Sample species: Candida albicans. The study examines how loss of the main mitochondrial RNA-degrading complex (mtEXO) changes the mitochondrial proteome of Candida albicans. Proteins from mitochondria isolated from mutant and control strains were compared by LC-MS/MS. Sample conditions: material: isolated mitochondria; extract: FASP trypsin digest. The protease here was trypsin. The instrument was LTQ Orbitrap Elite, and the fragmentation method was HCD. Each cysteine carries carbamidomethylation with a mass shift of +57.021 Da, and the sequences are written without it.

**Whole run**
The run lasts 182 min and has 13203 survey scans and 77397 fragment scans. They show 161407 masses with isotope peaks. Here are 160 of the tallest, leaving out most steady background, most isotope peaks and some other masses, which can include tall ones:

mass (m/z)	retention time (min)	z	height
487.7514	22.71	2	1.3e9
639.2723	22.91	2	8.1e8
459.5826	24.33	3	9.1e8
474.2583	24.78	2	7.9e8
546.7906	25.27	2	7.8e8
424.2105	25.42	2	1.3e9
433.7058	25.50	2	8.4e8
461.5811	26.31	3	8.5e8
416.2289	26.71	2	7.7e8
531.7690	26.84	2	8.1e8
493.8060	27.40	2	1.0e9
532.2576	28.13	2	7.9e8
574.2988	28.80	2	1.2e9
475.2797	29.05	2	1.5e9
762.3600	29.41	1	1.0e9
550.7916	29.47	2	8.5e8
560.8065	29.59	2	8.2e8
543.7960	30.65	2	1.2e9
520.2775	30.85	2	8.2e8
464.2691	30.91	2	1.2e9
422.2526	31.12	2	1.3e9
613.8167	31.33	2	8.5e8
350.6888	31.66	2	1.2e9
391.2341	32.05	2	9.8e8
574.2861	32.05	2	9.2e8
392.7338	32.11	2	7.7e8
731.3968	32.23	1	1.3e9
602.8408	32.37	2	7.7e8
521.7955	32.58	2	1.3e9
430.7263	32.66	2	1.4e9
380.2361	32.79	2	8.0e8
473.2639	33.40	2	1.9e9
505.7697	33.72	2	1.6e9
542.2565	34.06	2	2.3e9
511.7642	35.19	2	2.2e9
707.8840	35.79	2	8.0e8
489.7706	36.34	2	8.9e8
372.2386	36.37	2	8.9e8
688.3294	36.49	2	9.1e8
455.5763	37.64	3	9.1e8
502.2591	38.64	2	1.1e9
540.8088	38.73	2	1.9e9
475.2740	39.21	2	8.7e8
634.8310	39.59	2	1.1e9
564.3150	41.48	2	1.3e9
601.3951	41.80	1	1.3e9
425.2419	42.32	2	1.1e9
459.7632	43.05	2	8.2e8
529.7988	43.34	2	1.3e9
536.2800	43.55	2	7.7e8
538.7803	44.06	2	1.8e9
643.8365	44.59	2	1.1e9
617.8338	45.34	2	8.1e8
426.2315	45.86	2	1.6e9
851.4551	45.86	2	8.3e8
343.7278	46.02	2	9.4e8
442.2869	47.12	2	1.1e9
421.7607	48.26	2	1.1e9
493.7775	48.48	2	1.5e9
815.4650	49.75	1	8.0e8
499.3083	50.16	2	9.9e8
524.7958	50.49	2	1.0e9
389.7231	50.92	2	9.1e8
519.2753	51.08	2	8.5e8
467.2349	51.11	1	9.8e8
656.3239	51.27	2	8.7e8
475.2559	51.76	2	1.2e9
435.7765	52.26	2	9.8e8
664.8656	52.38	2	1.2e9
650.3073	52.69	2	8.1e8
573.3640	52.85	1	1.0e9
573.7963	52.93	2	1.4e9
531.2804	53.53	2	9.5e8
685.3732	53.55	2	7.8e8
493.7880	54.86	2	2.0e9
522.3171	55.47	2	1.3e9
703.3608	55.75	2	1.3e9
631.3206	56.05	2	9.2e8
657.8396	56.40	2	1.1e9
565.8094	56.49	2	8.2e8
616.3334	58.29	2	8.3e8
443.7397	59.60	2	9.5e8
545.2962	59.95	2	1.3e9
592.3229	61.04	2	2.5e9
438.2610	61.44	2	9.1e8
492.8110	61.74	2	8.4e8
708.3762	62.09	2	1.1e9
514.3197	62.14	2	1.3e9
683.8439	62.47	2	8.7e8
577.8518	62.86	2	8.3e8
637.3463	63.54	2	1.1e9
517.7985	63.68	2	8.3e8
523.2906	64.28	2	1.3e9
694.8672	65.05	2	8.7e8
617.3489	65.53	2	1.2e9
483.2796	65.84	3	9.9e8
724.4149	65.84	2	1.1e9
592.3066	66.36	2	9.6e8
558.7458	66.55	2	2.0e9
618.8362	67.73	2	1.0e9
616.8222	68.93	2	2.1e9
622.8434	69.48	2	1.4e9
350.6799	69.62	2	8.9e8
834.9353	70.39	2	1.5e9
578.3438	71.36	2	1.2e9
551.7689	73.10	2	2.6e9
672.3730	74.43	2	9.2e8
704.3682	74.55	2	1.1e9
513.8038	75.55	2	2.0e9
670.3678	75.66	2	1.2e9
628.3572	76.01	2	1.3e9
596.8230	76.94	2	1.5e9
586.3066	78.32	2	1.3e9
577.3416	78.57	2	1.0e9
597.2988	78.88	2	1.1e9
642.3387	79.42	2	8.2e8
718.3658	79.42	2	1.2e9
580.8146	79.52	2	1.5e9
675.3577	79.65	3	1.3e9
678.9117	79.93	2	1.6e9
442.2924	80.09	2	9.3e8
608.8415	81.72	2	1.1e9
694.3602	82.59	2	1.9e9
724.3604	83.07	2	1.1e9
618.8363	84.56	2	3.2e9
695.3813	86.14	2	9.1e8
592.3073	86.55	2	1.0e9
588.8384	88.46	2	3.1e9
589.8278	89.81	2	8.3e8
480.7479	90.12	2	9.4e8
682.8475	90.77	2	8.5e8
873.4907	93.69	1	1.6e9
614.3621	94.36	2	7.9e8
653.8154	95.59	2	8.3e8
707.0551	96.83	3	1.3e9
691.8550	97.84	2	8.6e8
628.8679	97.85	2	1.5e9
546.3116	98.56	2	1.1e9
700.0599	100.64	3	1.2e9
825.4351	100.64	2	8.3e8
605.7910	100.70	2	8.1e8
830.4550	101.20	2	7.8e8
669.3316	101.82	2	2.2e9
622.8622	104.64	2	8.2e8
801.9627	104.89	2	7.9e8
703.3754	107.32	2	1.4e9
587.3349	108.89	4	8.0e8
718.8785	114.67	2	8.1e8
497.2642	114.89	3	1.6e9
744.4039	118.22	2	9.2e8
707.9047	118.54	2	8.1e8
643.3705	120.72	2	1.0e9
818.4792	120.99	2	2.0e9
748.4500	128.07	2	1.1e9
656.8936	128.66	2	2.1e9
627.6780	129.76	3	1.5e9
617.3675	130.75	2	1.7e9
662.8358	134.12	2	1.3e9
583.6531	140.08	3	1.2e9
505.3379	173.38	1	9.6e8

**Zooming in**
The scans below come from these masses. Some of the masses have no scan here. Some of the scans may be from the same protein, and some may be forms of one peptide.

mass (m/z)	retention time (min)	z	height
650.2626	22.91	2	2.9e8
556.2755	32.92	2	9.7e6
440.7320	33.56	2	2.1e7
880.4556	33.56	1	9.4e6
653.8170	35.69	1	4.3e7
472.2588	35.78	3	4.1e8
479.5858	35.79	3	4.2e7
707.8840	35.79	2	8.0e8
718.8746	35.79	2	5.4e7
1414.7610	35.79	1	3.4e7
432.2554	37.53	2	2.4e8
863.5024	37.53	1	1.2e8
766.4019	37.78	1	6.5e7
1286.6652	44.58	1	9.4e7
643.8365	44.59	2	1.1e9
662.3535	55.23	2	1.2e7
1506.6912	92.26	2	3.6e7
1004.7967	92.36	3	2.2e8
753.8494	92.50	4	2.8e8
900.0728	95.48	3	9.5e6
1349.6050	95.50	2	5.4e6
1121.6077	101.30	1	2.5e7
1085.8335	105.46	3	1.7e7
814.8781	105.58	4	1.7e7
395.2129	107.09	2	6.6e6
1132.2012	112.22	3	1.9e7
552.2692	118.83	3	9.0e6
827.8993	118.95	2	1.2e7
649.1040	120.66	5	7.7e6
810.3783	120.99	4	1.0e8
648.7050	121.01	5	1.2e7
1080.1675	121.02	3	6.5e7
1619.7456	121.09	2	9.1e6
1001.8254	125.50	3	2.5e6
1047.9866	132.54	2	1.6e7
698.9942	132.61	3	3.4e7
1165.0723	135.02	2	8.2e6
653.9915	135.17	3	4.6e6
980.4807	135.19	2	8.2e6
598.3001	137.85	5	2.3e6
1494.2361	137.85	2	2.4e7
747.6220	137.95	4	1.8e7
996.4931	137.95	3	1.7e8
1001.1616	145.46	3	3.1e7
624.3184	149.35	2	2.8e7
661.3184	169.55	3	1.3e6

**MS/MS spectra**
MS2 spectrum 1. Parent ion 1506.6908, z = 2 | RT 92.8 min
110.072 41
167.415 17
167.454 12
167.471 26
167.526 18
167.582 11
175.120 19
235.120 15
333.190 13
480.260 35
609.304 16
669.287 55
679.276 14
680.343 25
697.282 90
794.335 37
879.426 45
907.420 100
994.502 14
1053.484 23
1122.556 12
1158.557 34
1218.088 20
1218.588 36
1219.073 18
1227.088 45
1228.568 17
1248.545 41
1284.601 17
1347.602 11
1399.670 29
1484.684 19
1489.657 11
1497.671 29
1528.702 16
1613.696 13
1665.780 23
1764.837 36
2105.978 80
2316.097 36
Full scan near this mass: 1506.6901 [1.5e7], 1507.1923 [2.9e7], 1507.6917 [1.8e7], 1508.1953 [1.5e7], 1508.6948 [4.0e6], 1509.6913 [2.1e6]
Match: TVEDDHPIPEDVHENYQNTVAEFASR
Est. probability: 99%
Matched peaks: y(1)+ = 175.120, y(3)+ = 333.190, y(4)+ = 480.260, y(5)+ = 609.304, y(6)+ = 680.343, y(9)+ = 994.502, y(10)+ = 1122.556, y(12)+ = 1399.670, y(13)+ = 1528.702, y(14)+ = 1665.780, y(15)+ = 1764.837, y(18)+ = 2105.978, y(18)++ = 1053.484, y(20)+ = 2316.097, y(20)++ = 1158.557, y(21)++ = 1227.088, y(22)++ = 1284.601, b(6)+ = 697.282, b(7)+ = 794.335, b(8)+ = 907.420, b(11)+ = 1248.545, b(12)+ = 1347.602, b(13)+ = 1484.684, y(21)-H2O++ = 1218.088, y(21)-NH3++ = 1218.588, b(6)-H2O+ = 679.276, a(6)+ = 669.287, a(8)+ = 879.426, p-H2O++ = 1497.671, HP internal = 235.120, imm(H) = 110.072

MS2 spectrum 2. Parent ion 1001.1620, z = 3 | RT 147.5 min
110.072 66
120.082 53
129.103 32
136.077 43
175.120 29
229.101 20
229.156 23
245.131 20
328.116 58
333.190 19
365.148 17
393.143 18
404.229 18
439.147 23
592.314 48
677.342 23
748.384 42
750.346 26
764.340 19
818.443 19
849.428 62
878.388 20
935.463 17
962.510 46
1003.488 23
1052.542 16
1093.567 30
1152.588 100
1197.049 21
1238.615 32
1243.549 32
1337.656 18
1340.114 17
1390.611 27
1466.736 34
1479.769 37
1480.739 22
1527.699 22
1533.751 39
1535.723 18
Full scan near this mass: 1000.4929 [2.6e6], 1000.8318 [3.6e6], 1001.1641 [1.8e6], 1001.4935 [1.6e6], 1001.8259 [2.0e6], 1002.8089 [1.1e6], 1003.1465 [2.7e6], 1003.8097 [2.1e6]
Match: LSLHEPYTVE(me)GVEPDDLMLTACLAASR
Est. probability: 15%
Competing matches: LSLHE(me)PYTVEGVEPDDLMLTACLAASR, probability 15%; LSLHEPYTVEGVE(me)PDDLMLTACLAASR, probability 5%
Localization is not certain.
Matched peaks for the leading candidate: y(1)+ = 175.120, y(3)+ = 333.190, y(4)+ = 404.229, y(6)+ = 677.342, y(7)+ = 748.384, y(8)+ = 849.428, y(9)+ = 962.510, y(10)+ = 1093.567, y(14)+ = 1533.751, b(10)++ = 592.314, y(2)-NH3+ = 245.131, PDD internal = 328.116, imm(H) = 110.072, imm(Y) = 136.077

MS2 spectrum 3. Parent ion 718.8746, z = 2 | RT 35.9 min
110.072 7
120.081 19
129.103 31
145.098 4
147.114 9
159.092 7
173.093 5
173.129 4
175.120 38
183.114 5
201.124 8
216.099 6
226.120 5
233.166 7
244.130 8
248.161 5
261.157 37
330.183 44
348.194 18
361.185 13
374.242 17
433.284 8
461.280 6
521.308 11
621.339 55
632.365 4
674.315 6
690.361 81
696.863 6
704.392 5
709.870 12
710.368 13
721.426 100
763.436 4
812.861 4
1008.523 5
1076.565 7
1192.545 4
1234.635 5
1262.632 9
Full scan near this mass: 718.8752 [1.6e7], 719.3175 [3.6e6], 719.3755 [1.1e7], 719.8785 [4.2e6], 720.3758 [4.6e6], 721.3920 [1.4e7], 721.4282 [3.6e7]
Match: KVTAIVESPEGER, carrying a sodium ion in place of a proton (+21.982 Da) at an undetermined site
Est. probability: 40%
Matched peaks: y(1)+ = 175.120, y(3)+ = 361.185, y(6)+ = 674.315, b(7)+ = 763.436, b(10)+ = 1076.565, b(12)+ = 1262.632, y(11)-NH3+ = 1192.545, a(12)+ = 1234.635, p-H2O++ = 709.870, p-NH3++ = 710.368

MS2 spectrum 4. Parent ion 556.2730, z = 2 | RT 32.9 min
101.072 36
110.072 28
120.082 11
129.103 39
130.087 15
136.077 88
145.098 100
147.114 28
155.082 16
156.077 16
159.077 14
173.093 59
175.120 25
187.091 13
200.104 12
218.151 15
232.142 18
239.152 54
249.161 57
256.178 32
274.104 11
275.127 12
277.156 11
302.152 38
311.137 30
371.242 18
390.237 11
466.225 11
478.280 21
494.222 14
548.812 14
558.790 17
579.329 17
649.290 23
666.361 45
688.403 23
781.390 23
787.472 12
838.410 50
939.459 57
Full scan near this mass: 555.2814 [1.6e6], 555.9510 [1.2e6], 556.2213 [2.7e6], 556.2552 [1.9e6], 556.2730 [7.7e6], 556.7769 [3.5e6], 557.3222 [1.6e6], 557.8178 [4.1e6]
Match: TATGDSTFVGR
Est. probability: 99%
Matched peaks: y(1)+ = 175.120, y(2)+ = 232.142, y(4)+ = 478.280, y(5)+ = 579.329, y(6)+ = 666.361, y(7)+ = 781.390, y(8)+ = 838.410, y(9)+ = 939.459, b(2)+ = 173.093, b(2)-H2O+ = 155.082, a(2)+ = 145.098, TGD internal = 274.104, imm(F) = 120.082

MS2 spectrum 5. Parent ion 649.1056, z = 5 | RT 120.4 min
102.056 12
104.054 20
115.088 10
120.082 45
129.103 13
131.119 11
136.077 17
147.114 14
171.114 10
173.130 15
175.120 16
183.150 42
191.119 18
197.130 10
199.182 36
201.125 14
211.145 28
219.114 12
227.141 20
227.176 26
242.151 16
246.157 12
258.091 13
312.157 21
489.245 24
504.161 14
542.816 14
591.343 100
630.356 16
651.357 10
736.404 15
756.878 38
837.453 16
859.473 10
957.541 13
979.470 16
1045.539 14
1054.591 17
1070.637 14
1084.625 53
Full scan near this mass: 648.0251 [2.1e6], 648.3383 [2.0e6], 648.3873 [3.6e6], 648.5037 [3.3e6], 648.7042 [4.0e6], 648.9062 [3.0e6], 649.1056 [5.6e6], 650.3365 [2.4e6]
Match: GEGHWEILGIMPCMDPPRDDTAATVNEAR isolated at M+3
Est. probability: 60%
Matched peaks: y(1)+ = 175.120, y(2)+ = 246.157, y(4)+ = 489.245, y(14)++ = 756.878, b(9)+ = 979.470, imm(E) = 102.056, imm(M) = 104.054

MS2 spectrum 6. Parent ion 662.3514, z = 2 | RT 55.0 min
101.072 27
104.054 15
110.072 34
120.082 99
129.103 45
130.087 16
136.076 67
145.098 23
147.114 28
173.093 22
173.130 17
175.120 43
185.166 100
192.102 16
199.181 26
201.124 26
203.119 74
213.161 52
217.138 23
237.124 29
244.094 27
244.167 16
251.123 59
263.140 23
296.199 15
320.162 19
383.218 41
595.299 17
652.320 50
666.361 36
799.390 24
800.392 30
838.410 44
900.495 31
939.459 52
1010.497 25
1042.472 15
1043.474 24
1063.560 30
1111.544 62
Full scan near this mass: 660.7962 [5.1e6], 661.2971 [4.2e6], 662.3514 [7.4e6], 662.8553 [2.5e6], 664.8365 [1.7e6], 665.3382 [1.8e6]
Compared with scan 4, the neutral mass is about 212.16 Da heavier. The peaks in common include scan 4's y(1)+, y(6)+, y(8)+ and y(9)+.
Match: IVTATGDSTFVGR
Est. probability: 99%
Matched peaks: y(1)+ = 175.120, y(6)+ = 666.361, y(8)+ = 838.410, y(9)+ = 939.459, y(10)+ = 1010.497, y(11)+ = 1111.544, b(2)+ = 213.161, b(3)-H2O+ = 296.199, a(2)+ = 185.166, imm(F) = 120.082

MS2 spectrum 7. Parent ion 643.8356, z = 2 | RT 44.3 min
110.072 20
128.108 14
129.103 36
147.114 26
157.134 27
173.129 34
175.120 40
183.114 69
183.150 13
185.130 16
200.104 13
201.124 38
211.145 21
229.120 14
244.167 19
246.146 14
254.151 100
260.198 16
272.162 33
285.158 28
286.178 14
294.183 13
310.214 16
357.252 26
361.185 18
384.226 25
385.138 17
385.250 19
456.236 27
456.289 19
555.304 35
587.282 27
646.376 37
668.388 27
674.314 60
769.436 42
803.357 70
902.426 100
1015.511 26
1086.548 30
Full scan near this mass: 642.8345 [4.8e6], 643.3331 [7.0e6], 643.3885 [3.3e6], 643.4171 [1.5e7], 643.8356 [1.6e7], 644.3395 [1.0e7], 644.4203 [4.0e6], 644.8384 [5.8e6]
Match: VTAIVESPEGER
Est. probability: 99%
Matched peaks: y(1)+ = 175.120, y(3)+ = 361.185, y(5)+ = 587.282, y(6)+ = 674.314, y(7)+ = 803.357, y(8)+ = 902.426, y(9)+ = 1015.511, y(10)+ = 1086.548, b(2)+ = 201.124, b(3)+ = 272.162, b(4)+ = 385.250, b(2)-H2O+ = 183.114, b(3)-H2O+ = 254.151, a(2)+ = 173.129, a(3)+ = 244.167, a(4)+ = 357.252, AI-CO internal = 157.134, AI internal = 185.130, VE internal = 229.120, TAI internal = 286.178
Probable second peptide in the scan: EGTDLTIVGHSR, charge 2, m/z 642.83; its peaks: y(4)+ = 456.236, y(5)+ = 555.304, y(6)+ = 668.388, y(7)+ = 769.436

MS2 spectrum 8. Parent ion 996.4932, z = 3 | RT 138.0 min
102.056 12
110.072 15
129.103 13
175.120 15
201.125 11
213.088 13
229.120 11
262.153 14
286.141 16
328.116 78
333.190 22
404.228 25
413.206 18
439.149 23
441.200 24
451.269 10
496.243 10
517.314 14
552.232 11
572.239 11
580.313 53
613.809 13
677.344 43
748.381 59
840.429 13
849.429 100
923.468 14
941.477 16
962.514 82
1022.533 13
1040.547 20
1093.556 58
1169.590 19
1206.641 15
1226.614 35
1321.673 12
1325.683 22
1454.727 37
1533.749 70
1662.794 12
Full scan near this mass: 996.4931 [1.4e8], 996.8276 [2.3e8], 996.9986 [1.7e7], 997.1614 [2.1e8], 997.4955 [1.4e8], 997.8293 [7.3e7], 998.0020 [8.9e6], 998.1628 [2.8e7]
Match: LSLHEPYTVEGVEPDDLMLTACLAASR
Est. probability: 99%
Matched peaks: y(1)+ = 175.120, y(2)+ = 262.153, y(3)+ = 333.190, y(4)+ = 404.228, y(5)+ = 517.314, y(6)+ = 677.344, y(7)+ = 748.381, y(8)+ = 849.429, y(9)+ = 962.514, y(10)+ = 1093.556, y(11)+ = 1206.641, y(12)+ = 1321.673, y(14)+ = 1533.749, y(15)+ = 1662.794, b(2)+ = 201.125, b(4)+ = 451.269, b(5)+ = 580.313, b(7)+ = 840.429, b(8)+ = 941.477, b(9)+ = 1040.547, b(10)+ = 1169.590, b(11)+ = 1226.614, b(11)++ = 613.809, b(12)+ = 1325.683, b(13)+ = 1454.727, b(8)-H2O+ = 923.468, b(9)-H2O+ = 1022.533, PD internal = 213.088, VE internal = 229.120, VEG internal = 286.141, PDD internal = 328.116, VEPD internal = 441.200, PDDLM internal = 572.239, imm(E) = 102.056, imm(H) = 110.072

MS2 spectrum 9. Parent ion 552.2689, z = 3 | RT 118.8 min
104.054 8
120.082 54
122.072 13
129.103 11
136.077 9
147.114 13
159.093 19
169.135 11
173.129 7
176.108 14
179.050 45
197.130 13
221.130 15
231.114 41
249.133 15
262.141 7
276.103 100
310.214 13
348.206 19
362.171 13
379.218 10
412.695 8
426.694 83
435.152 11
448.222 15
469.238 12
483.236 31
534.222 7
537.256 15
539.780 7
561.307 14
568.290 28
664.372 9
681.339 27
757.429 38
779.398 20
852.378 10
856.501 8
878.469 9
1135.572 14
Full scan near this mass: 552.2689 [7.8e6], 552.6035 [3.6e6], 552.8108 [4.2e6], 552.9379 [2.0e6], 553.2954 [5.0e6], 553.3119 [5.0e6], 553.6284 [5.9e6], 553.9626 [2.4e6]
Match: RGEGHWEILGIMPC
Est. probability: 99%
Matched peaks: y(1)+ = 179.050, y(2)+ = 276.103, b(5)+ = 537.256, b(6)++ = 362.171, b(7)+ = 852.378, b(7)++ = 426.694, b(8)++ = 483.236, b(9)++ = 539.780, b(10)+ = 1135.572, b(10)++ = 568.290, imm(M) = 104.054, imm(W) = 159.093

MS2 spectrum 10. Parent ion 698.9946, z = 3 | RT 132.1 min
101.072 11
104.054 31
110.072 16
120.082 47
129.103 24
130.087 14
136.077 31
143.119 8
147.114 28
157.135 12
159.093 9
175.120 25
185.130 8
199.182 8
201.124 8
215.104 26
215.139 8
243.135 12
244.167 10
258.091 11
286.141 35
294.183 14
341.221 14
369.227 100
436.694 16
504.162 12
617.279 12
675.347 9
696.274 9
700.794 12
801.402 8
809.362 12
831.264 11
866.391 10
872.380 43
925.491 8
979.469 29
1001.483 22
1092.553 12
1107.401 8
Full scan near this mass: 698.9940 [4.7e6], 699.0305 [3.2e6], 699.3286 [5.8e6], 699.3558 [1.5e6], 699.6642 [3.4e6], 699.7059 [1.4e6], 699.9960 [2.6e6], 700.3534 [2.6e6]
Match: GEGHWEILGIMPCMDPPR
Est. probability: 90%
Matched peaks: y(1)+ = 175.120, y(3)+ = 369.227, y(7)+ = 872.380, y(7)++ = 436.694, b(6)+ = 696.274, b(7)+ = 809.362, b(9)+ = 979.469, b(10)+ = 1092.553, EI-CO internal = 215.139, EI internal = 243.135, PC internal = 258.091, PCMD internal = 504.162, imm(M) = 104.054, imm(H) = 110.072, imm(W) = 159.093

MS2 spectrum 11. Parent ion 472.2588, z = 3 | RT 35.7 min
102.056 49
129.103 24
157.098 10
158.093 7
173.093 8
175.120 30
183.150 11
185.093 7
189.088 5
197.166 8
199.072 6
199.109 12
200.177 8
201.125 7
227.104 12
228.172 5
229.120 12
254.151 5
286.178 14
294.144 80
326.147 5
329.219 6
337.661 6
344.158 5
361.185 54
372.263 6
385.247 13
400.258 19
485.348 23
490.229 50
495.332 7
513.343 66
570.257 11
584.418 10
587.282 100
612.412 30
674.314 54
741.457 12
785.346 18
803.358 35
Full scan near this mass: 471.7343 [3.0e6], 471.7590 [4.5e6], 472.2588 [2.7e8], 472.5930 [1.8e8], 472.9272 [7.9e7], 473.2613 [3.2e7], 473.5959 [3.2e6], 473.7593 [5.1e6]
Compared with scan 7, the neutral mass is about 128.10 Da heavier. The peaks in common include that scan's y(1)+, y(3)+, y(5)+, y(6)+ and y(7)+. Shifted by that mass: scan 7's b(2)+ to 329.219 (b(3)+ here), b(3)+ to 400.258 (b(4)+ here), b(4)+ to 513.343 (b(5)+ here).
Match: KVTAIVESPEGER
Est. probability: 99%
Matched peaks: y(1)+ = 175.120, y(3)+ = 361.185, y(4)+ = 490.229, y(5)+ = 587.282, y(5)++ = 294.144, y(6)+ = 674.314, y(6)++ = 337.661, y(7)+ = 803.358, b(2)+ = 228.172, b(3)+ = 329.219, b(4)+ = 400.258, b(5)+ = 513.343, b(6)+ = 612.412, b(7)+ = 741.457, y(1)-NH3+ = 158.093, y(3)-NH3+ = 344.158, y(5)-NH3+ = 570.257, y(7)-H2O+ = 785.346, b(5)-H2O+ = 495.332, a(2)+ = 200.177, a(4)+ = 372.263, a(5)+ = 485.348, a(6)+ = 584.418, SP-CO internal = 157.098, TA internal = 173.093, SP internal = 185.093, PE-CO internal = 199.109, VT internal = 201.125, PE internal = 227.104, VE internal = 229.120, TAI internal = 286.178, VTAI internal = 385.247, imm(E) = 102.056

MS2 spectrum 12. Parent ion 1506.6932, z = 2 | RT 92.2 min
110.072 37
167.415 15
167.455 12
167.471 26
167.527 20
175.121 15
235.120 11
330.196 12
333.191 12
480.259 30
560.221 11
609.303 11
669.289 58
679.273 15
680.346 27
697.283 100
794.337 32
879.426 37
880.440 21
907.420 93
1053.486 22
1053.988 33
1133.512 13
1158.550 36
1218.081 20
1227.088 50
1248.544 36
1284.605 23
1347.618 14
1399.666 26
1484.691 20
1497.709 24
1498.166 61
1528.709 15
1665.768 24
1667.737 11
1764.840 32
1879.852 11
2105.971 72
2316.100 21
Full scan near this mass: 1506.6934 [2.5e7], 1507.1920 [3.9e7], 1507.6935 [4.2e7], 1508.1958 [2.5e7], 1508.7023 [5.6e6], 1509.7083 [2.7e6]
Same precursor as scan 1. Shared peaks include that scan's y(14)+, y(15)+, y(18)+, y(18)++, y(20)+, y(20)++, y(21)++ and y(22)++.
Match: TVEDDHPIPEDVHENYQNTVAEFASR
Est. probability: 99%
Matched peaks: y(1)+ = 175.121, y(3)+ = 333.191, y(4)+ = 480.259, y(5)+ = 609.303, y(6)+ = 680.346, y(8)+ = 880.440, y(12)+ = 1399.666, y(13)+ = 1528.709, y(14)+ = 1665.768, y(15)+ = 1764.840, y(16)+ = 1879.852, y(18)+ = 2105.971, y(18)++ = 1053.486, y(20)+ = 2316.100, y(20)++ = 1158.550, y(21)++ = 1227.088, y(22)++ = 1284.605, b(5)+ = 560.221, b(6)+ = 697.283, b(7)+ = 794.337, b(8)+ = 907.420, b(10)+ = 1133.512, b(11)+ = 1248.544, b(12)+ = 1347.618, b(13)+ = 1484.691, y(21)-H2O++ = 1218.081, b(6)-H2O+ = 679.273, a(6)+ = 669.289, a(8)+ = 879.426, p-H2O++ = 1497.709, p-NH3++ = 1498.166, HP internal = 235.120, imm(H) = 110.072, y(18)++ iso1 = 1053.988

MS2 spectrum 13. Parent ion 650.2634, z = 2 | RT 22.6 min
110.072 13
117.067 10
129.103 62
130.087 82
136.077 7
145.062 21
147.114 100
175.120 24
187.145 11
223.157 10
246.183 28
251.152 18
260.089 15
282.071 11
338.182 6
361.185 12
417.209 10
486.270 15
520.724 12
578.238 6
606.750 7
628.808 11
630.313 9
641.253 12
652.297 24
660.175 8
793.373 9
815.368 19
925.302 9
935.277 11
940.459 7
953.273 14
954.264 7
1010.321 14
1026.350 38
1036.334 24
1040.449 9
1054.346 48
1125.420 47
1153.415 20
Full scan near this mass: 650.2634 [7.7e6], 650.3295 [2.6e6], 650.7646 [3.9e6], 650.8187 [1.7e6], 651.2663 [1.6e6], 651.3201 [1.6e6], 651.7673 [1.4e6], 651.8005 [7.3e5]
Match: none found

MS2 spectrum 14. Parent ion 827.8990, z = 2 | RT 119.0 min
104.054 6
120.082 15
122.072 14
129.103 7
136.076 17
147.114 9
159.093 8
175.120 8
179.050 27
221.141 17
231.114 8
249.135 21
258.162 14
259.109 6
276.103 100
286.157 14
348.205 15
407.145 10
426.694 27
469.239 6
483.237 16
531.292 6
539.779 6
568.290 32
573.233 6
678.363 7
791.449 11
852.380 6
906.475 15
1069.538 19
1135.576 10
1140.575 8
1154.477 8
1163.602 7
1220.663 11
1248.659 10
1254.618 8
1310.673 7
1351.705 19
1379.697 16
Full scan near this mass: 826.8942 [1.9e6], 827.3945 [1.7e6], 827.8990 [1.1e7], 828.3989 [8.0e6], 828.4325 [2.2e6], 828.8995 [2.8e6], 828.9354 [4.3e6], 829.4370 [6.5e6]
Same neutral mass as scan 9, in a different charge state and at about the same time. Shared peaks include that scan's b(7)+, b(7)++, b(8)++, b(9)++, b(10)+, b(10)++, y(1)+ and y(2)+.
Match: RGEGHWEILGIMPC
Est. probability: 99%
Matched peaks: y(1)+ = 179.050, y(2)+ = 276.103, y(3)+ = 407.145, b(7)+ = 852.380, b(7)++ = 426.694, b(8)++ = 483.237, b(9)++ = 539.779, b(10)+ = 1135.576, b(10)++ = 568.290, b(11)+ = 1248.659, b(12)+ = 1379.697, a(11)+ = 1220.663, a(12)+ = 1351.705, imm(M) = 104.054, imm(W) = 159.093

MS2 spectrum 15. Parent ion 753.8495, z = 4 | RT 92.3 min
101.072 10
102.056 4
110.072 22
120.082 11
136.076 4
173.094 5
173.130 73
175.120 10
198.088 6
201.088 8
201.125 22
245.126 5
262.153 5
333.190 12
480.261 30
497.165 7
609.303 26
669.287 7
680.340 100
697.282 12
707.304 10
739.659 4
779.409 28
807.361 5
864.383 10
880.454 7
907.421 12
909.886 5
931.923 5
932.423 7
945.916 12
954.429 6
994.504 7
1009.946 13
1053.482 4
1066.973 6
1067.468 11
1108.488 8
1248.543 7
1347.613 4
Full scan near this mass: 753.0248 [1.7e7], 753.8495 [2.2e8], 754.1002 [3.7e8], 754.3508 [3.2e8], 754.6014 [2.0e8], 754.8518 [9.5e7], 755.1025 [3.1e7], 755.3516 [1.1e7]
Same neutral mass as scan 1, at another charge and at about the same time. The peaks in common include scan 1's b(12)+, y(1)+, y(3)+, y(4)+, y(5)+, y(6)+, y(9)+ and y(18)++.
Match: TVEDDHPIPEDVHENYQNTVAEFASR
Est. probability: 99%
Matched peaks: y(1)+ = 175.120, y(2)+ = 262.153, y(3)+ = 333.190, y(4)+ = 480.261, y(5)+ = 609.303, y(6)+ = 680.340, y(7)+ = 779.409, y(8)+ = 880.454, y(9)+ = 994.504, y(18)++ = 1053.482, b(2)+ = 201.125, b(6)+ = 697.282, b(8)+ = 907.421, b(11)+ = 1248.543, b(12)+ = 1347.613, b(14)++ = 807.361, b(15)++ = 864.383, b(16)++ = 945.916, b(17)++ = 1009.946, b(18)++ = 1066.973, y(2)-NH3+ = 245.126, y(16)-NH3++ = 931.923, b(19)-H2O++ = 1108.488, a(2)+ = 173.130, a(6)+ = 669.287, AE-CO internal = 173.094, AE internal = 201.088, EDDH internal = 497.165, PEDVHE internal = 707.304, imm(Q) = 101.072, imm(E) = 102.056, imm(H) = 110.072, imm(F) = 120.082, imm(Y) = 136.076, y(16)-NH3++ iso1 = 932.423, b(18)++ iso1 = 1067.468

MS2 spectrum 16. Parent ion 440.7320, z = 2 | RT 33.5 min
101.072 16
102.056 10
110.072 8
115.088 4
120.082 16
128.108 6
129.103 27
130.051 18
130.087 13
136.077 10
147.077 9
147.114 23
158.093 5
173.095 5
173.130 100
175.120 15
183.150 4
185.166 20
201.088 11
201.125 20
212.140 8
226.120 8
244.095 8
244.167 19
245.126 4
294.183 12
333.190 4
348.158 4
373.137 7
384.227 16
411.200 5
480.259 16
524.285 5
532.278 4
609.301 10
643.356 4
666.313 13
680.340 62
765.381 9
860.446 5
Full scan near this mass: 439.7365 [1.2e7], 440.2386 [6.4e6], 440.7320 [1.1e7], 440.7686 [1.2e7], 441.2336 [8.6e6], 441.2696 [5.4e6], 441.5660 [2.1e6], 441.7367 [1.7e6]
Compared with scan 1, this peptide measures about 2131.92 Da lighter. Shared peaks include scan 1's y(1)+, y(3)+, y(4)+, y(5)+ and y(6)+.
Match: TVAEFASR
Est. probability: 99%
Matched peaks: y(1)+ = 175.120, y(3)+ = 333.190, y(4)+ = 480.259, y(5)+ = 609.301, y(6)+ = 680.340, b(2)+ = 201.125, y(1)-NH3+ = 158.093, y(2)-NH3+ = 245.126, a(2)+ = 173.130, a(3)+ = 244.167, AE internal = 201.088, AEF internal = 348.158, imm(E) = 102.056, imm(F) = 120.082

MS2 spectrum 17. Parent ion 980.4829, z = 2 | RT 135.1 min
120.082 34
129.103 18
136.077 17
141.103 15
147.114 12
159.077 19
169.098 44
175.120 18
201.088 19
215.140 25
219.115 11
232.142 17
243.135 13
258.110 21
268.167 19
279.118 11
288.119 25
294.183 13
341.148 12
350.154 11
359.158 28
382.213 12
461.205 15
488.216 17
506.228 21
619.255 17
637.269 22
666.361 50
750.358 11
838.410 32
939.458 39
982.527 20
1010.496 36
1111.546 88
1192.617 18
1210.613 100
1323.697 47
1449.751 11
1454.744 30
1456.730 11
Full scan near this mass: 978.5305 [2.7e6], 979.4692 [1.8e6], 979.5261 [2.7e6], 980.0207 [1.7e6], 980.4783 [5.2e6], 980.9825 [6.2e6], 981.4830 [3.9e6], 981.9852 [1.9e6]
Compared with scan 6, this peptide measures about 636.26 Da heavier. Shared peaks include scan 6's y(1)+, y(6)+, y(8)+, y(9)+, y(10)+ and y(11)+.
Match: TGEAFMIVTATGDSTFVGR
Est. probability: 99%
Matched peaks: y(1)+ = 175.120, y(2)+ = 232.142, y(6)+ = 666.361, y(8)+ = 838.410, y(9)+ = 939.458, y(10)+ = 1010.496, y(11)+ = 1111.546, y(12)+ = 1210.613, y(13)+ = 1323.697, y(14)+ = 1454.744, b(2)+ = 159.077, b(3)+ = 288.119, b(4)+ = 359.158, b(5)+ = 506.228, b(6)+ = 637.269, b(7)+ = 750.358, b(4)-H2O+ = 341.148, b(5)-H2O+ = 488.216, b(6)-H2O+ = 619.255, EA internal = 201.088, AF internal = 219.115, GEA internal = 258.110, FM internal = 279.118, AFM internal = 350.154, imm(F) = 120.082

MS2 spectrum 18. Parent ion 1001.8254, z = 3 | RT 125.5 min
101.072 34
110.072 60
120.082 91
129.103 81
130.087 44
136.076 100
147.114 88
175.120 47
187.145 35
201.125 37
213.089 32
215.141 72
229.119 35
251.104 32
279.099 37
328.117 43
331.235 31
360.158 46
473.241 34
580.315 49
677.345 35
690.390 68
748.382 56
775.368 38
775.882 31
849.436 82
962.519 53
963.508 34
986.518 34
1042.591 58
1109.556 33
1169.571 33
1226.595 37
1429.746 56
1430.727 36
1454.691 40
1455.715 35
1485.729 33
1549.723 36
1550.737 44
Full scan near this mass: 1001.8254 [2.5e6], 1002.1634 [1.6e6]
Against scan 8, this peptide measures about 16.00 Da heavier. The peaks in common include scan 8's b(5)+, b(10)+, b(11)+, y(1)+, y(6)+, y(7)+, y(8)+ and y(9)+. Shifted by that mass: scan 8's y(10)+ to 1109.556, y(14)+ to 1549.723.
Match: LSLHEPYTVEGVEPDDLM(ox)LTACLAASR
Est. probability: 90%
Matched peaks: y(1)+ = 175.120, y(6)+ = 677.345, y(7)+ = 748.382, y(8)+ = 849.436, y(9)+ = 962.519, y(10)+ = 1109.556, y(14)+ = 1549.723, y(14)++ = 775.368, b(2)+ = 201.125, b(5)+ = 580.315, b(10)+ = 1169.571, b(11)+ = 1226.595, b(13)+ = 1454.691, y(9)-NH3++ = 473.241, LT-CO internal = 187.145, PD internal = 213.089, LT internal = 215.141, VE internal = 229.119, PDD internal = 328.117, imm(H) = 110.072, imm(Y) = 136.076, y(14)+ iso1 = 1550.737

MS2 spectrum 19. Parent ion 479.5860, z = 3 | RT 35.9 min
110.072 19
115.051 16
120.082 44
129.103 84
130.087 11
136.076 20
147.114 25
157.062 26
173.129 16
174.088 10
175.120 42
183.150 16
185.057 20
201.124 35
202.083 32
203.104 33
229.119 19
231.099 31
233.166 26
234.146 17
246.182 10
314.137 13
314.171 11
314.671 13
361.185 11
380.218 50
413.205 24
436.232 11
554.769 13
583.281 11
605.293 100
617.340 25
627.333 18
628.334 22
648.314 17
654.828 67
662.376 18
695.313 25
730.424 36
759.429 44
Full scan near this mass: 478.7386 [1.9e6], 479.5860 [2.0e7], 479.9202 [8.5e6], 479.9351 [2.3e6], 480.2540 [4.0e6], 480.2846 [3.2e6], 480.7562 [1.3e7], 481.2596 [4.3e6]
Match: KVTAIVESPEGER, carrying a sodium ion in place of a proton (+21.982 Da) at an undetermined site
Est. probability: 40%
Competing matches: TETGRTVSNESKK, probability 10%
More than one peptide fits the precursor and some of the fragments.
Matched peaks for the leading candidate: y(1)+ = 175.120, y(3)+ = 361.185, y(10)++ = 554.769, y(11)++ = 605.293, y(12)++ = 654.828, SPE internal = 314.137

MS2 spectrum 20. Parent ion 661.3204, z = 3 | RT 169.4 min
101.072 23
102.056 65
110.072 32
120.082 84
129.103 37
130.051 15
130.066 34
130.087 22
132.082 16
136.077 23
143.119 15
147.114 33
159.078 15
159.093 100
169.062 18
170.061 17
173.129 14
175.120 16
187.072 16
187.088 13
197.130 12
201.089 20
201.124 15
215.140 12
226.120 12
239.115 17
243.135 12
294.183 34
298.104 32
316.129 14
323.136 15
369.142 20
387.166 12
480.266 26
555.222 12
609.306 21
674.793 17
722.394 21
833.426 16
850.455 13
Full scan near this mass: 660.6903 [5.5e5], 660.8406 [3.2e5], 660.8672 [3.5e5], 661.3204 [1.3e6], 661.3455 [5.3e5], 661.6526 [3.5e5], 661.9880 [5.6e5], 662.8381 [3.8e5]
Match: none found

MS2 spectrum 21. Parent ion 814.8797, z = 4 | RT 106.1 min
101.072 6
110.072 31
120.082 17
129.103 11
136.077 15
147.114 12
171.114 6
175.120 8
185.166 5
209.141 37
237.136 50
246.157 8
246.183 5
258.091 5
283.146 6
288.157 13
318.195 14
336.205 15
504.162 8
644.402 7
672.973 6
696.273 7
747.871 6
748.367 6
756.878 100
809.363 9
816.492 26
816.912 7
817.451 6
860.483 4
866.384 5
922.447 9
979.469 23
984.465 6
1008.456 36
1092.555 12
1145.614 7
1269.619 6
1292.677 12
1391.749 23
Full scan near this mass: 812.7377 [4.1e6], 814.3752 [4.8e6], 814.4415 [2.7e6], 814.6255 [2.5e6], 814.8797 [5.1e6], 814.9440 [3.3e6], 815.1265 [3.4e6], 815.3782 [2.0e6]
Match: GEGHWEILGIM(ox)PCMDPPRDDTAATVNEAR isolated at M+2
Est. probability: 90%
Matched peaks: y(1)+ = 175.120, y(2)+ = 246.157, y(14)++ = 756.878, y(18)++ = 1008.456, b(6)+ = 696.273, b(7)+ = 809.363, b(8)+ = 922.447, b(9)+ = 979.469, b(10)+ = 1092.555, y(14)-H2O++ = 747.871, y(14)-NH3++ = 748.367, LG internal = 171.114, PC internal = 258.091, PCMD internal = 504.162, imm(H) = 110.072

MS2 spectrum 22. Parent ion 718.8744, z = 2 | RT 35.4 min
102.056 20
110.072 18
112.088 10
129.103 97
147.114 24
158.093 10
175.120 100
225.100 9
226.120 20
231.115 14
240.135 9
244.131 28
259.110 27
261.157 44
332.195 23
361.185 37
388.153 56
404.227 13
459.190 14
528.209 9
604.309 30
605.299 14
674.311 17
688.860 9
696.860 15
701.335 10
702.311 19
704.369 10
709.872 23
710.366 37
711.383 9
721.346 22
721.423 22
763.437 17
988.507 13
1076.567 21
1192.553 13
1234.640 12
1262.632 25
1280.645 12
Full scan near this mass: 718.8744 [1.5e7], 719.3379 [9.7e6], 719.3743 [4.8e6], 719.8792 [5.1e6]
Match: KVTAIVESPEGER and a sodium ion in place of a proton (+21.982 Da), position not fixed by the fragments
Est. probability: 40%
Matched peaks: y(1)+ = 175.120, y(3)+ = 361.185, y(6)+ = 674.311, y(11)++ = 605.299, b(7)+ = 763.437, b(10)+ = 1076.567, b(12)+ = 1262.632, y(1)-NH3+ = 158.093, y(11)-NH3+ = 1192.553, a(12)+ = 1234.640, p-H2O++ = 709.872, p-NH3++ = 710.366, imm(E) = 102.056, imm(R-NH3) = 112.088

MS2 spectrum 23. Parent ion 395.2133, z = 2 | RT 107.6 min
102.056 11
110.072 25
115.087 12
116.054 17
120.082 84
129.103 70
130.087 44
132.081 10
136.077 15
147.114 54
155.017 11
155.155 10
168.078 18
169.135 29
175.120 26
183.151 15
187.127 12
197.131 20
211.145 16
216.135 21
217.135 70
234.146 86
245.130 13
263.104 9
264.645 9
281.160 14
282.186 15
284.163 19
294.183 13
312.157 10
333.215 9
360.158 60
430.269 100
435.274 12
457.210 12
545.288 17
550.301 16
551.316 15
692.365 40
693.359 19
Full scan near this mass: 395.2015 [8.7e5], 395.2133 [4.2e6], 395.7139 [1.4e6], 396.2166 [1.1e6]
Match: PFDPVSK
Est. probability: 99%
Matched peaks: y(1)+ = 147.114, y(2)+ = 234.146, y(3)+ = 333.215, y(4)+ = 430.269, y(6)+ = 692.365, b(2)+ = 245.130, b(3)+ = 360.158, b(4)+ = 457.210, y(1)-H2O+ = 129.103, y(1)-NH3+ = 130.087, y(2)-H2O+ = 216.135, a(2)+ = 217.135, PV-CO internal = 169.135, PV internal = 197.131, FD internal = 263.104, PVS internal = 284.163, DPV internal = 312.157, imm(F) = 120.082

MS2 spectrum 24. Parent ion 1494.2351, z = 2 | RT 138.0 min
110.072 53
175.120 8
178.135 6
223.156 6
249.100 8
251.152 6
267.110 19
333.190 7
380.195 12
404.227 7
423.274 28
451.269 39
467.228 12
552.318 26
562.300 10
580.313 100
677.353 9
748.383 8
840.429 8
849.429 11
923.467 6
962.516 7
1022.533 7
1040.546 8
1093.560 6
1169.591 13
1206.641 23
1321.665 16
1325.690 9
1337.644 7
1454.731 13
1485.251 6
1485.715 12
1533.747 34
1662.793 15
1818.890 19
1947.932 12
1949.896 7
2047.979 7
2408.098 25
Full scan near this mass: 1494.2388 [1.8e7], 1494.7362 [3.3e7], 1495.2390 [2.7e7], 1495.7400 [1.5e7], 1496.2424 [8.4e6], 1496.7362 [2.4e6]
Same neutral mass as scan 8, in a different charge state and at about the same time. The peaks in common include that scan's y(7)+, y(8)+, y(9)+, y(10)+, y(11)+, y(12)+, y(14)+ and y(15)+.
Match: LSLHEPYTVEGVEPDDLMLTACLAASR
Est. probability: 99%
Matched peaks: y(1)+ = 175.120, y(3)+ = 333.190, y(4)+ = 404.227, y(7)+ = 748.383, y(8)+ = 849.429, y(9)+ = 962.516, y(10)+ = 1093.560, y(11)+ = 1206.641, y(12)+ = 1321.665, y(14)+ = 1533.747, y(15)+ = 1662.793, y(17)+ = 1818.890, y(18)+ = 1947.932, y(24)++ = 1337.644, b(4)+ = 451.269, b(5)+ = 580.313, b(7)+ = 840.429, b(9)+ = 1040.546, b(10)+ = 1169.591, b(12)+ = 1325.690, b(13)+ = 1454.731, b(5)-H2O+ = 562.300, b(8)-H2O+ = 923.467, b(9)-H2O+ = 1022.533, a(4)+ = 423.274, a(5)+ = 552.318, p-NH3++ = 1485.715, LH-CO internal = 223.156, HE-H2O internal = 249.100, LH internal = 251.152, HE internal = 267.110, LHE internal = 380.195, SLHE internal = 467.228, imm(H) = 110.072

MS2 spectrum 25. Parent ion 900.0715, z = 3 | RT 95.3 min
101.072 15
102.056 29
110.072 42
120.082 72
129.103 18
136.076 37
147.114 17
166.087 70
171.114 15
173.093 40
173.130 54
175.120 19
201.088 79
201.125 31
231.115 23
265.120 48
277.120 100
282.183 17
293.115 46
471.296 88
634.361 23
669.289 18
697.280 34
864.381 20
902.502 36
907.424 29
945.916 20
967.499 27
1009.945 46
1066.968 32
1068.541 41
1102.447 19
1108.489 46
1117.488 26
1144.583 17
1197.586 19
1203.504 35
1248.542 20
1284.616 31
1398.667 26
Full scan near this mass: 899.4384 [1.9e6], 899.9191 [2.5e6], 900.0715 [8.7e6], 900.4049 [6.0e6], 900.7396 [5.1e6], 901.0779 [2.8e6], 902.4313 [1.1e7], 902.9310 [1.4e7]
Compared with scan 1, the neutral mass is about 314.17 Da lighter. Recurring here: scan 1's b(6)+, b(8)+ and b(11)+. Shifted by that mass: scan 1's y(4)+ to 166.087 (y(1)+ here).
Match: TVEDDHPIPEDVHENYQNTVAEF
Est. probability: 90%
Matched peaks: y(1)+ = 166.087, b(2)+ = 201.125, b(6)+ = 697.280, b(8)+ = 907.424, b(11)+ = 1248.542, b(15)++ = 864.381, b(16)++ = 945.916, b(17)++ = 1009.945, b(18)++ = 1066.968, b(19)++ = 1117.488, y(2)-H2O+ = 277.120, b(19)-H2O++ = 1108.489, a(2)+ = 173.130, a(6)+ = 669.289, VA internal = 171.114, AE-CO internal = 173.093, AE internal = 201.088, imm(Q) = 101.072, imm(E) = 102.056, imm(H) = 110.072, imm(F) = 120.082, imm(Y) = 136.076

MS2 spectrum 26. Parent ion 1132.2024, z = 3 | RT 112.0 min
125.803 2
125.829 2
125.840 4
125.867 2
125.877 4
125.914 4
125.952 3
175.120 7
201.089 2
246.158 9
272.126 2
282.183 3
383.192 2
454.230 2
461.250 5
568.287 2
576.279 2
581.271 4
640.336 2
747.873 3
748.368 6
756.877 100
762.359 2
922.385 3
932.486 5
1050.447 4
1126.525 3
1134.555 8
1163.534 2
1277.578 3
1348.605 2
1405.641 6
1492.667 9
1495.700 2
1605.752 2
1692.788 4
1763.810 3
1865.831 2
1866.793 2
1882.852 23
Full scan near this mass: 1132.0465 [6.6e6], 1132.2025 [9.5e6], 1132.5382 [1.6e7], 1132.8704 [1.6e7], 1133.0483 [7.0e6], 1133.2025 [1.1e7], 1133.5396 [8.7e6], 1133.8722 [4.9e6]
Match: RGEGHWEILGIMPCMDPPRDDTAATVNEAR
Est. probability: 60%
Matched peaks: y(1)+ = 175.120, y(2)+ = 246.158, y(9)+ = 932.486, y(14)++ = 756.877, b(10)++ = 568.287, b(16)+ = 1882.852, y(14)-H2O++ = 747.873, y(14)-NH3++ = 748.368, b(16)-NH3+ = 1865.831, p-NH3+++ = 1126.525, EA internal = 201.089, PPRDD internal = 581.271
Probable second peptide in the scan: VSIAEASLSGANIQCWDNATR, charge 2, m/z 1132.04; its peaks: y(4)+ = 461.250, y(5)+ = 576.279, y(6)+ = 762.359, y(7)+ = 922.385, y(8)+ = 1050.447, y(9)+ = 1163.534, y(10)+ = 1277.578, y(12)+ = 1405.641, y(13)+ = 1492.667, y(14)+ = 1605.752, y(15)+ = 1692.788

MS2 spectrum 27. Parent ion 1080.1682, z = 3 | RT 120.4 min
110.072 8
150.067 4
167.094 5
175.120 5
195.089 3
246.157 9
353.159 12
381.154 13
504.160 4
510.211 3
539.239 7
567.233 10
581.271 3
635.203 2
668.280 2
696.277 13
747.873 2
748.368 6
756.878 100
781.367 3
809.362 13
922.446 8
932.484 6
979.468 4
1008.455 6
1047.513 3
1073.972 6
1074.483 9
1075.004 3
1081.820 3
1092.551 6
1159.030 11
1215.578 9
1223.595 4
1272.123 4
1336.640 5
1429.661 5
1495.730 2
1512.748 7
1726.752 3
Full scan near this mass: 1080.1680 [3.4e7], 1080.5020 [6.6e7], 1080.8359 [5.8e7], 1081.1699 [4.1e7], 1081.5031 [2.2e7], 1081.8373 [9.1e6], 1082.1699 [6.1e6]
Against scan 10, this peptide measures about 1143.52 Da heavier. Recurring here: scan 10's b(6)+, b(7)+, b(9)+, b(10)+ and y(1)+. Shifted by that mass, divided by the ion's charge: scan 10's y(3)+ to 1512.748 (y(14)+ here), y(7)++ to 1008.455 (y(18)++ here).
Match: GEGHWEILGIMPCMDPPRDDTAATVNEAR
Est. probability: 90%
Matched peaks: y(1)+ = 175.120, y(2)+ = 246.157, y(9)+ = 932.484, y(10)+ = 1047.513, y(14)+ = 1512.748, y(14)++ = 756.878, y(18)++ = 1008.455, y(19)++ = 1073.972, y(21)++ = 1159.030, y(22)++ = 1215.578, y(23)++ = 1272.123, y(24)++ = 1336.640, b(4)+ = 381.154, b(5)+ = 567.233, b(6)+ = 696.277, b(7)+ = 809.362, b(8)+ = 922.446, b(9)+ = 979.468, b(10)+ = 1092.551, b(11)+ = 1223.595, b(15)+ = 1726.752, y(14)-NH3+ = 1495.730, y(14)-H2O++ = 747.873, y(14)-NH3++ = 748.368, a(4)+ = 353.159, a(5)+ = 539.239, a(6)+ = 668.280, a(7)+ = 781.367, p-NH3+++ = 1074.483, GH-CO internal = 167.094, GH internal = 195.089, PCMD internal = 504.160, EGHW internal = 510.211, PPRDD internal = 581.271, imm(H) = 110.072

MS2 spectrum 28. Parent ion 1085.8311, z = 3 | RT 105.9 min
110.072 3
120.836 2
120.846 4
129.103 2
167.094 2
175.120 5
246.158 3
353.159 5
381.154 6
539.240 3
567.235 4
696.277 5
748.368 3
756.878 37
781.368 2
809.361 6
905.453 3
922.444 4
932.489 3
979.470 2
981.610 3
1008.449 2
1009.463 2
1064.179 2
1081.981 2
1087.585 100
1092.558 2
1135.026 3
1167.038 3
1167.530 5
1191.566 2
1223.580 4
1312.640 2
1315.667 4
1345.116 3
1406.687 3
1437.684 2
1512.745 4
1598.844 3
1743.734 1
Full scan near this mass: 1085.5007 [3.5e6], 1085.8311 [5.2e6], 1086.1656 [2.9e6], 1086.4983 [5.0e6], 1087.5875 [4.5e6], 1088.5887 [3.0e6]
Match: GEGHWEILGIM(ox)PCMDPPRDDTAATVNEAR isolated at M+1
Est. probability: 85%
Competing matches: GEGHWEILGIMPCM(ox)DPPRDDTAATVNEAR isolated at M+1, probability 5%
Localization is not certain.
Matched peaks for the leading candidate: y(1)+ = 175.120, y(2)+ = 246.158, y(9)+ = 932.489, y(14)+ = 1512.745, y(14)++ = 756.878, y(18)++ = 1008.449, y(19)++ = 1081.981, y(21)++ = 1167.038, y(22)++ = 1223.580, y(25)++ = 1437.684, b(4)+ = 381.154, b(5)+ = 567.235, b(6)+ = 696.277, b(7)+ = 809.361, b(8)+ = 922.444, b(9)+ = 979.470, b(10)+ = 1092.558, y(14)-NH3++ = 748.368, y(21)-CH4SO++ = 1135.026, y(22)-CH4SO++ = 1191.566, a(4)+ = 353.159, a(5)+ = 539.240, a(7)+ = 781.368, imm(H) = 110.072, y(21)++ iso1 = 1167.530

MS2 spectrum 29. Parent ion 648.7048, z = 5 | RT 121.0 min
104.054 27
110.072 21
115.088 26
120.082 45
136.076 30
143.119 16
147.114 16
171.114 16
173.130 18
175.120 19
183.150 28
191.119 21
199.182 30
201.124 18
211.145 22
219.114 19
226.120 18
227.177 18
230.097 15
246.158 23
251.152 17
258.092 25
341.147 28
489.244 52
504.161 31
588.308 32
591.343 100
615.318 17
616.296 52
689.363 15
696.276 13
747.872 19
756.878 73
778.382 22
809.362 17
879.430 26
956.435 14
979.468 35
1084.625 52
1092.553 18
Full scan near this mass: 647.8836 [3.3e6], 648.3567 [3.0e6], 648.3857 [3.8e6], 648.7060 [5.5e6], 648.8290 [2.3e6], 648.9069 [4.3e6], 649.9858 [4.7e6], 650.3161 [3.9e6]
Match: GEGHWEILGIMPCMDPPRDDTAATVNEAR isolated at M+1
Est. probability: 90%
Matched peaks: y(1)+ = 175.120, y(2)+ = 246.158, y(4)+ = 489.244, y(5)+ = 588.308, y(6)+ = 689.363, y(14)++ = 756.878, b(6)+ = 696.276, b(7)+ = 809.362, b(9)+ = 979.468, b(10)+ = 1092.553, y(14)-H2O++ = 747.872, PCMD internal = 504.161, imm(M) = 104.054, imm(H) = 110.072

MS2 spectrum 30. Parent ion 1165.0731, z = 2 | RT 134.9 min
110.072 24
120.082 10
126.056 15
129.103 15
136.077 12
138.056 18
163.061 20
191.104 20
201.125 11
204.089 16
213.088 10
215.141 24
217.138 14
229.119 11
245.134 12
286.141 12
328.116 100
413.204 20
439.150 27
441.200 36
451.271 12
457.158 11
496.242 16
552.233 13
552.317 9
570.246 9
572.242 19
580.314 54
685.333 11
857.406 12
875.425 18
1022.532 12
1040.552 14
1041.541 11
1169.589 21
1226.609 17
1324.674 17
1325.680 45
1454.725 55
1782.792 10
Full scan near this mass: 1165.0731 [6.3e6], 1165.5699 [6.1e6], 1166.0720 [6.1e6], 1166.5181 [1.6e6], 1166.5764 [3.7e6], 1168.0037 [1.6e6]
Compared with scan 24, the neutral mass is about 658.32 Da lighter. Recurring here: that scan's b(4)+, b(5)+, b(9)+, b(10)+, b(12)+ and b(13)+. Shifted by that mass: scan 24's y(8)+ to 191.104 (y(2)+ here), y(14)+ to 875.425 (y(8)+ here).
Match: LSLHEPYTVEGVEPDDLMLTA
Est. probability: 90%
Matched peaks: y(2)+ = 191.104, y(8)+ = 875.425, b(2)+ = 201.125, b(4)+ = 451.271, b(5)+ = 580.314, b(9)+ = 1040.552, b(10)+ = 1169.589, b(11)+ = 1226.609, b(12)+ = 1325.680, b(13)+ = 1454.725, y(8)-H2O+ = 857.406, b(9)-H2O+ = 1022.532, a(5)+ = 552.317, PD internal = 213.088, LT internal = 215.141, LM-CO internal = 217.138, VE internal = 229.119, LM internal = 245.134, VEG internal = 286.141, PDD internal = 328.116, VEPD internal = 441.200, EPDD internal = 457.158, PDDLM internal = 572.242, PDDLML internal = 685.333, imm(H) = 110.072, imm(Y) = 136.077

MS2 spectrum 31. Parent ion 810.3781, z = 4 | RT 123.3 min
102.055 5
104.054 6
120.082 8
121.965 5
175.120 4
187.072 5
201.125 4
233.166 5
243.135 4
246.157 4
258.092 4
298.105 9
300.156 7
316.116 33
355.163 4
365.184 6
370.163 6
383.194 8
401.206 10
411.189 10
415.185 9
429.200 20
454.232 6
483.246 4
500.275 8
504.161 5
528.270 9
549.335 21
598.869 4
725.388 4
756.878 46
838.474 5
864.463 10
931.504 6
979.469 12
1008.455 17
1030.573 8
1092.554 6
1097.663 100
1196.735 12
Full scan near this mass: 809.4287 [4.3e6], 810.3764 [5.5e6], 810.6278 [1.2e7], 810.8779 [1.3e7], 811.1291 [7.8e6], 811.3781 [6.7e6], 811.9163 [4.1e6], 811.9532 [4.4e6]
The same neutral mass as scan 27, at another charge, but 3 min later. Shared peaks include scan 27's b(9)+, b(10)+, y(1)+, y(2)+, y(14)++ and y(18)++.
Match: GEGHWEILGIMPCMDPPRDDTAATVNEAR
Est. probability: 90%
Matched peaks: y(1)+ = 175.120, y(2)+ = 246.157, y(14)++ = 756.878, y(18)++ = 1008.455, b(2)+ = 187.072, b(9)+ = 979.469, b(10)+ = 1092.554, PCMD internal = 504.161, imm(E) = 102.055, imm(M) = 104.054

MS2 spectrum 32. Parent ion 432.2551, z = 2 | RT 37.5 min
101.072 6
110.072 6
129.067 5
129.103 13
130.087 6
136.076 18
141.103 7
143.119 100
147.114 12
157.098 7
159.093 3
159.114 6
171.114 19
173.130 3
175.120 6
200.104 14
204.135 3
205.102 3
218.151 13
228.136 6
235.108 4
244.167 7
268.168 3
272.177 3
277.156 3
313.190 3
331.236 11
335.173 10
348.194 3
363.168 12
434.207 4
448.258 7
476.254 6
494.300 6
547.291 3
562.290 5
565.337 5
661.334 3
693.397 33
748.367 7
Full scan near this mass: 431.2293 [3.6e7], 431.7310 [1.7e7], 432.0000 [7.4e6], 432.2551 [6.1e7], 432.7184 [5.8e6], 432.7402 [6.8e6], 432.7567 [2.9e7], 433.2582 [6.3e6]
Match: AVGAAYLAK
Est. probability: 99%
Matched peaks: y(1)+ = 147.114, y(2)+ = 218.151, y(3)+ = 331.236, y(4)+ = 494.300, y(5)+ = 565.337, y(7)+ = 693.397, b(2)+ = 171.114, b(3)+ = 228.136, y(1)-H2O+ = 129.103, y(1)-NH3+ = 130.087, a(2)+ = 143.119, GA-CO internal = 101.072, GA internal = 129.067, VG internal = 157.098, GAA internal = 200.104, AY internal = 235.108, YL internal = 277.156, AYL internal = 348.194, GAAY internal = 363.168, imm(Y) = 136.076

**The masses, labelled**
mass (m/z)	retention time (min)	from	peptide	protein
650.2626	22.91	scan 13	unassigned	-
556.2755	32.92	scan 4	TATGDSTFVGR	PMA1
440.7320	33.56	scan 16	TVAEFASR	PMA1
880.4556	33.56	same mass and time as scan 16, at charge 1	TVAEFASR	PMA1
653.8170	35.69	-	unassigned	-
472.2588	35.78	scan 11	KVTAIVESPEGER	PMA1
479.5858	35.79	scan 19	KVTAIVESPEGER plus a sodium ion in place of a proton (+21.982 Da), site not determined (only a guess)	PMA1, if the peptide is right
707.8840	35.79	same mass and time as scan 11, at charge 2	KVTAIVESPEGER	PMA1
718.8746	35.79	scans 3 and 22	KVTAIVESPEGER with a sodium ion in place of a proton (+21.982 Da); the site is not settled (only a guess)	PMA1, if the peptide is right
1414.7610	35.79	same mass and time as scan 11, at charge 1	KVTAIVESPEGER	PMA1
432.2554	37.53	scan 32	AVGAAYLAK	PMA1
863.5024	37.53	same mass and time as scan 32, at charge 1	AVGAAYLAK	PMA1
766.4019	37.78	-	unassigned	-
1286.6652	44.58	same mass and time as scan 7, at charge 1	VTAIVESPEGER	PMA1
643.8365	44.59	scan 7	VTAIVESPEGER	PMA1
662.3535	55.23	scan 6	IVTATGDSTFVGR	PMA1
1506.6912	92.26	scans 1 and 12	TVEDDHPIPEDVHENYQNTVAEFASR	PMA1
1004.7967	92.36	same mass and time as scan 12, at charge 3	TVEDDHPIPEDVHENYQNTVAEFASR	PMA1
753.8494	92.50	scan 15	TVEDDHPIPEDVHENYQNTVAEFASR	PMA1
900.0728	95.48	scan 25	TVEDDHPIPEDVHENYQNTVAEF	PMA1
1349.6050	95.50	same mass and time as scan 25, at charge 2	TVEDDHPIPEDVHENYQNTVAEF	PMA1
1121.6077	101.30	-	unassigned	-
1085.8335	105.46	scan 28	GEGHWEILGIM(ox)PCMDPPRDDTAATVNEAR isolated at M+1 (site uncertain)	PMA1
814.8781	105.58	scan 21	GEGHWEILGIM(ox)PCMDPPRDDTAATVNEAR isolated at M+2	PMA1
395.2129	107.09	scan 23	PFDPVSK	PMA1
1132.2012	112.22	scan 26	RGEGHWEILGIMPCMDPPRDDTAATVNEAR (uncertain)	PMA1, if the peptide is right
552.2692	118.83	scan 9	RGEGHWEILGIMPC	PMA1
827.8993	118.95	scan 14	RGEGHWEILGIMPC	PMA1
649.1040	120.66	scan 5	GEGHWEILGIMPCMDPPRDDTAATVNEAR isolated at M+3 (uncertain)	PMA1, if the peptide is right
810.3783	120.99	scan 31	GEGHWEILGIMPCMDPPRDDTAATVNEAR	PMA1
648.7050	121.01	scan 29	GEGHWEILGIMPCMDPPRDDTAATVNEAR isolated at M+1	PMA1
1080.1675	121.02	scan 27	GEGHWEILGIMPCMDPPRDDTAATVNEAR	PMA1
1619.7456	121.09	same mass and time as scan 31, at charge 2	GEGHWEILGIMPCMDPPRDDTAATVNEAR	PMA1
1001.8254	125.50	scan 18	LSLHEPYTVEGVEPDDLM(ox)LTACLAASR	PMA1
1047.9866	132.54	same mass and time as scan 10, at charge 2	GEGHWEILGIMPCMDPPR	PMA1
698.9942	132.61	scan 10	GEGHWEILGIMPCMDPPR	PMA1
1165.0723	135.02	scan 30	LSLHEPYTVEGVEPDDLMLTA	PMA1
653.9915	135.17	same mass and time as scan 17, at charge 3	TGEAFMIVTATGDSTFVGR	PMA1
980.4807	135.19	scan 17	TGEAFMIVTATGDSTFVGR	PMA1
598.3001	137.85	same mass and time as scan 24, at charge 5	LSLHEPYTVEGVEPDDLMLTACLAASR	PMA1
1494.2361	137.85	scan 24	LSLHEPYTVEGVEPDDLMLTACLAASR	PMA1
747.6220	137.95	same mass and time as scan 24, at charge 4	LSLHEPYTVEGVEPDDLMLTACLAASR	PMA1
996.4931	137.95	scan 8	LSLHEPYTVEGVEPDDLMLTACLAASR	PMA1
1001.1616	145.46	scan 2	LSLHEPYTVE(me)GVEPDDLMLTACLAASR (only a guess)	PMA1, if the peptide is right
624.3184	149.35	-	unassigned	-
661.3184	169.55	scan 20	unassigned	-

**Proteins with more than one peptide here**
- Scans 1, 4, 6, 7, 8, 9, 10, 11, 12, 14, 15, 16, 17, 18, 21, 23, 24, 25, 27, 28, 29, 30, 31 and 32: 15 peptides of Plasma membrane ATPase 1 (PMA1, P28877). These scans cover residues 230-248, 324-332, 365-391, 427-446, 460-485 and 496-525 of its 895 residues. Scans 2, 3, 5, 19, 22 and 26 may belong here too.